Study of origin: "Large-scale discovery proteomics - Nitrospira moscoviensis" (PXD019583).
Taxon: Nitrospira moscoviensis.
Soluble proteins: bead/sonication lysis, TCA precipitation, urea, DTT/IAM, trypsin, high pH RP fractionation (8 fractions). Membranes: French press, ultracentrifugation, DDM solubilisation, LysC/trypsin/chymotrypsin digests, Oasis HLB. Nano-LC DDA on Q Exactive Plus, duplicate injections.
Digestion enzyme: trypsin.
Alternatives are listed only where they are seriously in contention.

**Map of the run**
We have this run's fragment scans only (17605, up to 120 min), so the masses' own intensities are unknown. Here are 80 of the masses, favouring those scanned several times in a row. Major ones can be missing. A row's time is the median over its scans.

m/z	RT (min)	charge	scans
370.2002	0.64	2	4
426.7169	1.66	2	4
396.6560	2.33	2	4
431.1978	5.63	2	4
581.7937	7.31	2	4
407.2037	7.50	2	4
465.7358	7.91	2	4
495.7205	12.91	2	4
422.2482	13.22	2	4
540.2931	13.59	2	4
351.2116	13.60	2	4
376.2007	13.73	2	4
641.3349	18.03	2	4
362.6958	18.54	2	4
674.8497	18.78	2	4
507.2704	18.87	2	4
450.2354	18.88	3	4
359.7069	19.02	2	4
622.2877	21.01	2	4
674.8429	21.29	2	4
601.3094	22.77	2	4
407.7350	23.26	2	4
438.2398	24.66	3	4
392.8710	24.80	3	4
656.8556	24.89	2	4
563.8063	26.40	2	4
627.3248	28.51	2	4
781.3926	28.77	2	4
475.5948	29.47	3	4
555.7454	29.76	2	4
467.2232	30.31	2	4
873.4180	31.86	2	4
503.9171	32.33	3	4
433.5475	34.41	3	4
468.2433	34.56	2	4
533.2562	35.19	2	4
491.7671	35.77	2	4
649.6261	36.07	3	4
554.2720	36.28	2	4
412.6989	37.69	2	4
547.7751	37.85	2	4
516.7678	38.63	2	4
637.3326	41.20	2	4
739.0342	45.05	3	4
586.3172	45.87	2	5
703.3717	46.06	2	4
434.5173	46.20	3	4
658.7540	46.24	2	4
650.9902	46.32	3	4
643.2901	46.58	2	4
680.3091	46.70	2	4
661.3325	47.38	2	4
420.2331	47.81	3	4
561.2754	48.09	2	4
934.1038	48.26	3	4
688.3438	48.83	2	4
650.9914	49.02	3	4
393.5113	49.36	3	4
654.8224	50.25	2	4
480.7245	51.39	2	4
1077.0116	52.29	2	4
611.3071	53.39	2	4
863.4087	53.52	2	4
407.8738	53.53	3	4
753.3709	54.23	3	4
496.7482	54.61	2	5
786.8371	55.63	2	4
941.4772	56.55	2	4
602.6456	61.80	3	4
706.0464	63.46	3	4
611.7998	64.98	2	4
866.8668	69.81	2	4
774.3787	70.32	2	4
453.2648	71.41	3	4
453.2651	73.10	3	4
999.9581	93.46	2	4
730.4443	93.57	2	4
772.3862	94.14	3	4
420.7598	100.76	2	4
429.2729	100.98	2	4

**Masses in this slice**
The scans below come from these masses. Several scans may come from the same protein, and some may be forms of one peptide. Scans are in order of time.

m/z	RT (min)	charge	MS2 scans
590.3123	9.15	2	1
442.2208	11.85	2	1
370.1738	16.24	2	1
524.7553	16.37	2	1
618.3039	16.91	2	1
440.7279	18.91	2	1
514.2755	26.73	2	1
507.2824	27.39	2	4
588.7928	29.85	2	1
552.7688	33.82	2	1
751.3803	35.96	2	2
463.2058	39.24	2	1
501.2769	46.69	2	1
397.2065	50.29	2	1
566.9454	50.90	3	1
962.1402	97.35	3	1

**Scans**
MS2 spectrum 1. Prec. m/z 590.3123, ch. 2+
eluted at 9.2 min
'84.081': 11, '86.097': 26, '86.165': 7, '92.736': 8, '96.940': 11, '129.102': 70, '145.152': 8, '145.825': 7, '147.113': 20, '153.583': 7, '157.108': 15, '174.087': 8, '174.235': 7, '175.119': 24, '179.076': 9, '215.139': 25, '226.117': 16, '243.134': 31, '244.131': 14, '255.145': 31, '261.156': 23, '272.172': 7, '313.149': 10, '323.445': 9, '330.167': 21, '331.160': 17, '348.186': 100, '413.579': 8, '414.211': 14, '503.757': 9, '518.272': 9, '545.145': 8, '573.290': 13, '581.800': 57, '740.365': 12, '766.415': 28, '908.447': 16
Putative peptide: RQEPASAPAPR (highly likely)
Protein: Putative Response regulator (NITMOv2_1850, A0A0K2GBE2)
Ion assignments: 157.11 [y1-H2O], 175.12 [y1], 255.15 [y2-NH3], 272.17 [y2], 414.21 [b3], 503.76 [y10-NH3++], 581.80 [precursor-NH3++], 740.37 [b7], 766.42 [y8], 908.45 [b9]

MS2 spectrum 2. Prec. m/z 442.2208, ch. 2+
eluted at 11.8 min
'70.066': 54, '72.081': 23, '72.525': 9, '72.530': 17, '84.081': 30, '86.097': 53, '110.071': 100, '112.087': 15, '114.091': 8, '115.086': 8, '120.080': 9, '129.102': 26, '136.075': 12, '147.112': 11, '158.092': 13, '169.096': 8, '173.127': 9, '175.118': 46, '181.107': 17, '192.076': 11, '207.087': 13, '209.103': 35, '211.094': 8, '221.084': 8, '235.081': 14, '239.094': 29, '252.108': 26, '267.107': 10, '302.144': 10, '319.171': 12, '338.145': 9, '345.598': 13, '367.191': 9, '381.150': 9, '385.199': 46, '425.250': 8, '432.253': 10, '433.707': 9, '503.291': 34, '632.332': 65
Putative peptide: [+43.0058]-AHEALGSR (highly likely)
Protein: ATP-citrate lyase, beta subunit (aclB, A0A0K2G827)
Ion assignments: 86.10 [imm L/I], 110.07 [imm H], 112.09 [imm R-NH3], 158.09 [y1-NH3], 175.12 [y1], 252.11 [b2], 267.11 [int(HE)], 302.14 [y3-NH3], 319.17 [y3], 338.15 [int(HEA)], 381.15 [b3], 385.20 [y7++], 432.25 [y4], 433.71 [precursor-NH3++], 503.29 [y5], 632.33 [y6]

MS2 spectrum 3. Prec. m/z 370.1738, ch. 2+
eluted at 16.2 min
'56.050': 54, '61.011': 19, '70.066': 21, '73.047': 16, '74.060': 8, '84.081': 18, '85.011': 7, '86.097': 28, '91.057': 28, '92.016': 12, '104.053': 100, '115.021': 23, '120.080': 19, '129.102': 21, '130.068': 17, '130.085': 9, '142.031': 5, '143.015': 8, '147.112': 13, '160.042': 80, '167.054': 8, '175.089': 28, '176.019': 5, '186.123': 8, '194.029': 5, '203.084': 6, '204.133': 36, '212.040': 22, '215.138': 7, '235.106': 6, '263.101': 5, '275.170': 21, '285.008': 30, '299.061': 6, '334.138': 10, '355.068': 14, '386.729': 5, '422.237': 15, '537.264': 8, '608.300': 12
Putative peptide: MADFAGK (almost certain)
Protein: ATP-citrate lyase, beta subunit (aclB, A0A0K2G827)
Ion assignments: 84.08 [imm K-NH3], 104.05 [imm M], 120.08 [imm F], 129.10 [y1-H2O], 130.09 [y1-NH3], 147.11 [y1], 175.09 [a2], 186.12 [y2-H2O], 203.08 [b2], 204.13 [y2], 275.17 [y3], 334.14 [int(ADF)], 422.24 [y4], 537.26 [y5], 608.30 [y6]

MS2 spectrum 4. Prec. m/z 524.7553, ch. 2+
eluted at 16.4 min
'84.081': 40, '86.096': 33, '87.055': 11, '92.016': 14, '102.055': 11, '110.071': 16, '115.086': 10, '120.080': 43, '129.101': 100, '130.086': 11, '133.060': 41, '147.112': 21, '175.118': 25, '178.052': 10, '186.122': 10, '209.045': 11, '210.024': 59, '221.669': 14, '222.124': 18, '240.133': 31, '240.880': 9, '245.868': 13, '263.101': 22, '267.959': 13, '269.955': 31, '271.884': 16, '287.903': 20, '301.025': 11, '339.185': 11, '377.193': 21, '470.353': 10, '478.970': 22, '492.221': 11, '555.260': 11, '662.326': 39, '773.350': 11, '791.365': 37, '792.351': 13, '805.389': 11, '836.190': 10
Putative peptide: EKEGLDAMR (almost certain)
Protein: ATP-citrate lyase, beta subunit (aclB, A0A0K2G827)
Ion assignments: 84.08 [imm K-NH3], 86.10 [imm L/I], 102.06 [a1], 175.12 [y1], 240.13 [b2-H2O], 377.19 [y3], 492.22 [y4], 662.33 [y6], 773.35 [y7-H2O], 791.37 [y7]

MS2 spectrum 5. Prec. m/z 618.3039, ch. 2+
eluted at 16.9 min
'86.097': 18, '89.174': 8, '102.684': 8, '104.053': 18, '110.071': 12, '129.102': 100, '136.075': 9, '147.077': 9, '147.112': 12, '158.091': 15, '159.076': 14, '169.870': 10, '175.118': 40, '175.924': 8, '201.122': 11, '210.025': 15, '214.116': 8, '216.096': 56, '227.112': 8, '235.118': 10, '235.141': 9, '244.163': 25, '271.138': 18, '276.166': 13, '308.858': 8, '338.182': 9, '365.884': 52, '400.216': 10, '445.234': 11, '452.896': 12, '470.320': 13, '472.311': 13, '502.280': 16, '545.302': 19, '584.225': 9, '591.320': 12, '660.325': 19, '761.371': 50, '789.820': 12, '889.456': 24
Putative peptide: TGGMKTDEALGR (almost certain)
Protein: Type 2 DNA topoisomerase 6 subunit B (top6B, A0A0K2GCK6)
Ion assignments: 86.10 [imm L/I], 104.05 [imm M], 158.09 [y1-NH3], 159.08 [b2], 175.12 [y1], 216.10 [b3], 445.23 [y8++], 545.30 [y5], 660.33 [y6], 761.37 [y7], 889.46 [y8]

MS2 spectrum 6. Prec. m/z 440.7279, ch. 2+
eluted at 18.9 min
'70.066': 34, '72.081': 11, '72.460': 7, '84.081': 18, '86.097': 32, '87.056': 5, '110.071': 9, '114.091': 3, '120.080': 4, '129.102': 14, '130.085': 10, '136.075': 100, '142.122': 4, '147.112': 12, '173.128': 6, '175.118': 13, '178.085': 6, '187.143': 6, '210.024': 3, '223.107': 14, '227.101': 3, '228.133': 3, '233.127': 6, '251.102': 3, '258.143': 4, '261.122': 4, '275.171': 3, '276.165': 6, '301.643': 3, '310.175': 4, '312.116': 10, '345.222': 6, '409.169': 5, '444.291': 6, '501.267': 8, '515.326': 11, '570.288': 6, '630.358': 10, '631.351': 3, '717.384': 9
Putative peptide: YSDAVVAR (almost certain)
Protein: ATP-citrate lyase, beta subunit (aclB, A0A0K2G827)
Ion assignments: 72.08 [imm V], 136.08 [imm Y], 175.12 [y1], 223.11 [a2], 251.10 [b2], 345.22 [y3], 444.29 [y4], 515.33 [y5], 630.36 [y6], 717.38 [y7]

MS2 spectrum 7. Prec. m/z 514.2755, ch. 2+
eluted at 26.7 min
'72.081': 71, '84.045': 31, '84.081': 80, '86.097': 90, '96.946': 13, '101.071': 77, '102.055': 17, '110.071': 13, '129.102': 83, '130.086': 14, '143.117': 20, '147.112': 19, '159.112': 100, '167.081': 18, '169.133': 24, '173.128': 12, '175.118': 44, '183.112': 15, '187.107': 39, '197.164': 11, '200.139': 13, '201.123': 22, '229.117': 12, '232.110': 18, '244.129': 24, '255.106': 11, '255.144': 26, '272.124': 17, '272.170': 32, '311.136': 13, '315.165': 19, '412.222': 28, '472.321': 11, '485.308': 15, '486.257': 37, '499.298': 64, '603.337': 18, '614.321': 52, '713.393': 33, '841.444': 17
Putative peptide: SVQVDGAVPR (almost certain)
Protein: Putative Thiosulfate sulfurtransferase GlpE (NITMOv2_4164, A0A0K2GI61)
Ion assignments: 72.08 [imm V], 84.05 [imm Q-NH3], 101.07 [imm Q], 159.11 [a2], 175.12 [y1], 187.11 [b2], 255.14 [y2-NH3], 272.12 [int(VDG)], 272.17 [y2], 315.17 [b3], 412.22 [y8-H2O++], 499.30 [y5], 614.32 [y6], 713.39 [y7], 841.44 [y8]

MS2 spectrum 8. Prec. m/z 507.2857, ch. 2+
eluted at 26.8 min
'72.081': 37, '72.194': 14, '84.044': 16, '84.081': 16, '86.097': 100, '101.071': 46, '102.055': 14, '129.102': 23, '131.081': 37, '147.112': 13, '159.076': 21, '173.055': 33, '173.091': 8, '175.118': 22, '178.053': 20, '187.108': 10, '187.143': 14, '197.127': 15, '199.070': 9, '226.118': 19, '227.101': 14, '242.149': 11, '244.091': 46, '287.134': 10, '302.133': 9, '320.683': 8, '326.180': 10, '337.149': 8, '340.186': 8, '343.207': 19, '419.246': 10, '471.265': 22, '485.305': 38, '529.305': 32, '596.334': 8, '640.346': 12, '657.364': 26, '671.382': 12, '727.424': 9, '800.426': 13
Putative peptide: SAQLEPQLK (highly likely)
Protein: Putative Response regulator (NITMOv2_1850, A0A0K2GBE2)
Ion assignments: 84.04 [imm E-H2O], 84.08 [imm K-NH3], 86.10 [imm L/I], 101.07 [imm Q], 102.06 [imm E], 129.10 [y1-H2O], 131.08 [a2], 147.11 [y1], 159.08 [b2], 287.13 [b3], 340.19 [int(LEP)], 419.25 [y7-H2O++], 485.31 [y4], 596.33 [y5-H2O], 727.42 [y6]
Probably co-isolated: DGALQSVPAR, charge 2, m/z 507.27; its peaks: 173.06 [b2], 175.12 [y1], 244.09 [b3], 343.21 [y3], 529.31 [y5], 657.36 [y6]

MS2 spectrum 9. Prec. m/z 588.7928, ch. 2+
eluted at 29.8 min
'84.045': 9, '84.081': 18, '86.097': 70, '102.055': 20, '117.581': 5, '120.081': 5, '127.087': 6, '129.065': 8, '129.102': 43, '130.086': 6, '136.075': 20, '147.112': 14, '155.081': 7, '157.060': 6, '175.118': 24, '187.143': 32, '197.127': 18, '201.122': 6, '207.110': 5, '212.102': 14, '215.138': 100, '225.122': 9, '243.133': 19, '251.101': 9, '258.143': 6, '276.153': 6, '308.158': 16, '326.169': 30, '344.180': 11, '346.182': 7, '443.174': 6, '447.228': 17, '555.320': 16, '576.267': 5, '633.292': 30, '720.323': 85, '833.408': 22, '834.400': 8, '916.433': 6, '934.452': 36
Putative peptide: EITLSGETGNR (almost certain)
Protein: Formate--tetrahydrofolate ligase (fhs, A0A0K2GHY3)
Ion assignments: 84.05 [imm E-H2O], 86.10 [imm L/I], 102.06 [a1], 175.12 [y1], 201.12 [int(LS)], 215.14 [a2], 225.12 [b2-H2O], 243.13 [b2], 258.14 [int(LSG)], 326.17 [b3-H2O], 344.18 [b3], 346.18 [y3], 447.23 [y4], 576.27 [y5], 633.29 [y6], 720.32 [y7], 833.41 [y8], 934.45 [y9]

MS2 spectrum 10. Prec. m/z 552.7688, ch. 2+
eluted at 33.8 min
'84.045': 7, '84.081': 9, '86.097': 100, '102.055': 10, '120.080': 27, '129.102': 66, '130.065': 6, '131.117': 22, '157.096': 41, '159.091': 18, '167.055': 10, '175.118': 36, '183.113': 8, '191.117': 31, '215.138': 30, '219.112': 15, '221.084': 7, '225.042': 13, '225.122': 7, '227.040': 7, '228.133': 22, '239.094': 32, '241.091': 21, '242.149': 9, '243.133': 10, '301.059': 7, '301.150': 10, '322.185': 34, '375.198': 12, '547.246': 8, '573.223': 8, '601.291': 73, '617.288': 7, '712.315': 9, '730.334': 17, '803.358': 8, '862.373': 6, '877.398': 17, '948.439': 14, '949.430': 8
Putative peptide: GVAFEPEAER (almost certain)
Protein: Formate--tetrahydrofolate ligase (fhs, A0A0K2GHY3)
Ion assignments: 84.05 [imm E-H2O], 102.06 [imm E], 120.08 [imm F], 129.10 [a2], 157.10 [b2], 175.12 [y1], 191.12 [int(AF-CO)], 219.11 [int(AF)], 228.13 [b3], 301.15 [y5++], 375.20 [b4], 601.29 [b6], 712.32 [y6-H2O], 730.33 [b7], 877.40 [y7], 948.44 [y8]

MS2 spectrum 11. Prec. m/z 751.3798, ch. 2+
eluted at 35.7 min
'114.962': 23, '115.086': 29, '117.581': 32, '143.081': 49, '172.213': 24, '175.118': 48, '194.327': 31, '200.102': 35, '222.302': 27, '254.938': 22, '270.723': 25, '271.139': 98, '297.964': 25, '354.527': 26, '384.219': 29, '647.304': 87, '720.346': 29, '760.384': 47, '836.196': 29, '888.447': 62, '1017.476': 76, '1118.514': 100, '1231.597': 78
Putative peptide: AAQLTEQLSQQER (almost certain)
Protein: Putative Response regulator (NITMOv2_1850, A0A0K2GBE2)
Ion assignments: 115.09 [a2], 143.08 [b2], 175.12 [y1], 200.10 [int(AQ)], 271.14 [b3], 384.22 [b4], 647.30 [y5], 760.38 [y6], 888.45 [y7], 1017.48 [y8], 1118.51 [y9], 1231.60 [y10]

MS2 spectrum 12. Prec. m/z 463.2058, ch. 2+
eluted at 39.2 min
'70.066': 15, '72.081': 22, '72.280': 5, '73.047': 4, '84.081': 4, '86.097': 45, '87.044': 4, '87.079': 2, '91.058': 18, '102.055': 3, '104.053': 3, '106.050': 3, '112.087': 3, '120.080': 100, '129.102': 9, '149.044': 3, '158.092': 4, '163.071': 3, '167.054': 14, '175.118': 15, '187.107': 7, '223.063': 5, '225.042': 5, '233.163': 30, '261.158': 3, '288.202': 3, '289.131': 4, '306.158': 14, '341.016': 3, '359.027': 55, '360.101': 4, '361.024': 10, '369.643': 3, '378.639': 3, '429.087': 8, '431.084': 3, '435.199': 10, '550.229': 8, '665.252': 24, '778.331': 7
Putative peptide: FLDDEMR (almost certain)
Protein: non-specific protein-tyrosine kinase (NITMOv2_3413, A0A0K2GFR4)
Ion assignments: 86.10 [imm L/I], 102.06 [imm E], 104.05 [imm M], 112.09 [imm R-NH3], 120.08 [imm F], 158.09 [y1-NH3], 175.12 [y1], 233.16 [a2], 261.16 [b2], 289.13 [y2-NH3], 306.16 [y2], 360.10 [int(DDE)], 435.20 [y3], 550.23 [y4], 665.25 [y5], 778.33 [y6]

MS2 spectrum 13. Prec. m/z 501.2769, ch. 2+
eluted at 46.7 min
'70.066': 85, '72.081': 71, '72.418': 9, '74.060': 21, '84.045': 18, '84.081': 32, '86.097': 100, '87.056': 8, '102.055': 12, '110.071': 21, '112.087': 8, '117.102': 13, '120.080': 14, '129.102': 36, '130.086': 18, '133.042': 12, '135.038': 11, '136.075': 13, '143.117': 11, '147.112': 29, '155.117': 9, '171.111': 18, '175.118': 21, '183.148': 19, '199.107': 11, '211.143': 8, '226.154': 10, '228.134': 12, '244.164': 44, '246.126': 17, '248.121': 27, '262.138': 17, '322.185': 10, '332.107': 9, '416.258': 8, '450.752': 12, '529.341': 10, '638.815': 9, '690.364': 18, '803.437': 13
Putative peptide: TPLTDIVDK (almost certain)
Protein: ATP-citrate lyase, beta subunit (aclB, A0A0K2G827)
Ion assignments: 70.07 [imm P], 72.08 [imm V], 74.06 [a1], 84.08 [imm K-NH3], 86.10 [imm L/I], 129.10 [y1-H2O], 130.09 [y1-NH3], 147.11 [y1], 171.11 [a2], 183.15 [int(PL-CO)], 199.11 [b2], 211.14 [int(PL)], 262.14 [y2], 450.75 [y8++], 690.36 [y6]

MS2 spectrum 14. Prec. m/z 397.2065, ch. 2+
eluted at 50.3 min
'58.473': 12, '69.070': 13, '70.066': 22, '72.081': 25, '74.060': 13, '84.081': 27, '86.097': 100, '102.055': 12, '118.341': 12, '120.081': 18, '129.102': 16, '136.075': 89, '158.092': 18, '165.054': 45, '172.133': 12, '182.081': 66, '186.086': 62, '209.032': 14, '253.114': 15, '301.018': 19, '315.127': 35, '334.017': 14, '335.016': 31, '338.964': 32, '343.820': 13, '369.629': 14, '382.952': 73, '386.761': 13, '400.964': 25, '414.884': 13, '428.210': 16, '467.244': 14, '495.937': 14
Putative peptide: NAEIIAY (almost certain)
Protein: Putative Thiosulfate sulfurtransferase GlpE (NITMOv2_4164, A0A0K2GI61)
Ion assignments: 86.10 [imm L/I], 102.06 [imm E], 136.08 [imm Y], 158.09 [a2], 182.08 [y1], 186.09 [b2], 253.11 [y2], 315.13 [b3], 428.21 [b4]

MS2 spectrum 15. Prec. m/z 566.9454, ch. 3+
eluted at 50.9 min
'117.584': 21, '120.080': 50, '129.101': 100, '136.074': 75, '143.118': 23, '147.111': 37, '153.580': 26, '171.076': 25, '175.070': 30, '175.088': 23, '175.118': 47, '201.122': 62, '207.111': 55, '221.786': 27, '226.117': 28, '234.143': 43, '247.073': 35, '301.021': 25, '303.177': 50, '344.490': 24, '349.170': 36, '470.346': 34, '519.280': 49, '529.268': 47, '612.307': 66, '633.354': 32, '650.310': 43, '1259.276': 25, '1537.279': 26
Putative peptide: AYTKDELEVMAVDSK (highly likely)
Protein: ATP-citrate lyase, beta subunit (aclB, A0A0K2G827)
Ion assignments: 129.10 [y1-H2O], 136.07 [imm Y], 147.11 [y1], 175.09 [y3++], 207.11 [a2], 234.14 [y2], 349.17 [y3], 519.28 [y5], 650.31 [y6]

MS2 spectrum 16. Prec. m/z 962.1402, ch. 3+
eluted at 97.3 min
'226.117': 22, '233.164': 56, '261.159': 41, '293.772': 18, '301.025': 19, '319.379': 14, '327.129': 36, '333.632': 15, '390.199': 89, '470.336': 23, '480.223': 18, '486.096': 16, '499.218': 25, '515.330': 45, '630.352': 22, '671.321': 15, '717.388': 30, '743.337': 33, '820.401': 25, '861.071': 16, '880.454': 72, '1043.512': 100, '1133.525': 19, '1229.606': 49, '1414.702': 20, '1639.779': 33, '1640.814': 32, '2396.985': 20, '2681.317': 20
Compared with scan 6, this peptide measures about 2003.96 Da heavier. The peaks in common include scan 6's y5, y6 and y7.
Putative peptide: FIEIPGGDTAMLPAGGGASVYYSDAVVAR (highly likely)
Protein: ATP-citrate lyase, beta subunit (aclB, A0A0K2G827)
Ion assignments: 226.12 [int(PAG)], 233.16 [a2], 261.16 [b2], 327.13 [int(PGGD)], 390.20 [b3], 515.33 [y5], 630.35 [y6], 717.39 [y7], 820.40 [y17++], 880.45 [y8], 1043.51 [y9], 1229.61 [y11], 1414.70 [y14], 1639.78 [y17]

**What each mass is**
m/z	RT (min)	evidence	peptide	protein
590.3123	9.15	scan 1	RQEPASAPAPR	Putative Response regulator (A0A0K2GBE2)
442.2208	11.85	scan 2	[+43.0058]-AHEALGSR	aclB
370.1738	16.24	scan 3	MADFAGK	aclB
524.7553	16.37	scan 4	EKEGLDAMR	aclB
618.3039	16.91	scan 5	TGGMKTDEALGR	top6B
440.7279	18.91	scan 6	YSDAVVAR	aclB
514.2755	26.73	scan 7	SVQVDGAVPR	Putative Thiosulfate sulfurtransferase GlpE (A0A0K2GI61)
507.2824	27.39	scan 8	SAQLEPQLK	Putative Response regulator (A0A0K2GBE2)
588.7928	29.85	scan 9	EITLSGETGNR	fhs
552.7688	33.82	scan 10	GVAFEPEAER	fhs
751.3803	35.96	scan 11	AAQLTEQLSQQER	Putative Response regulator (A0A0K2GBE2)
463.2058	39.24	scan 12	FLDDEMR	non-specific protein-tyrosine kinase (A0A0K2GFR4)
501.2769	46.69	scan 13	TPLTDIVDK	aclB
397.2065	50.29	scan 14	NAEIIAY	Putative Thiosulfate sulfurtransferase GlpE (A0A0K2GI61)
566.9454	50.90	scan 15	AYTKDELEVMAVDSK	aclB
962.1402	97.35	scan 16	FIEIPGGDTAMLPAGGGASVYYSDAVVAR	aclB

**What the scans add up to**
- Scans 1, 8 and 11: 3 peptides of Putative Response regulator (NITMOv2_1850, A0A0K2GBE2). These scans cover residues 122-132, 196-204 and 210-222 of its 428 residues.
- Scans 2, 3, 4, 6, 13, 15 and 16: 7 peptides of ATP-citrate lyase, beta subunit (aclB, A0A0K2G827). These scans cover residues 51-58, 168-174, 232-246, 253-281, 362-370 and 386-394 of its 398 residues.
- Scans 7 and 14: 2 peptides of Putative Thiosulfate sulfurtransferase GlpE (NITMOv2_4164, A0A0K2GI61). These scans cover residues 57-63 and 96-105 of its 106 residues.
- Scans 9 and 10: 2 peptides of Formate--tetrahydrofolate ligase (fhs, A0A0K2GHY3). These scans cover residues 175-185 and 463-472 of its 560 residues.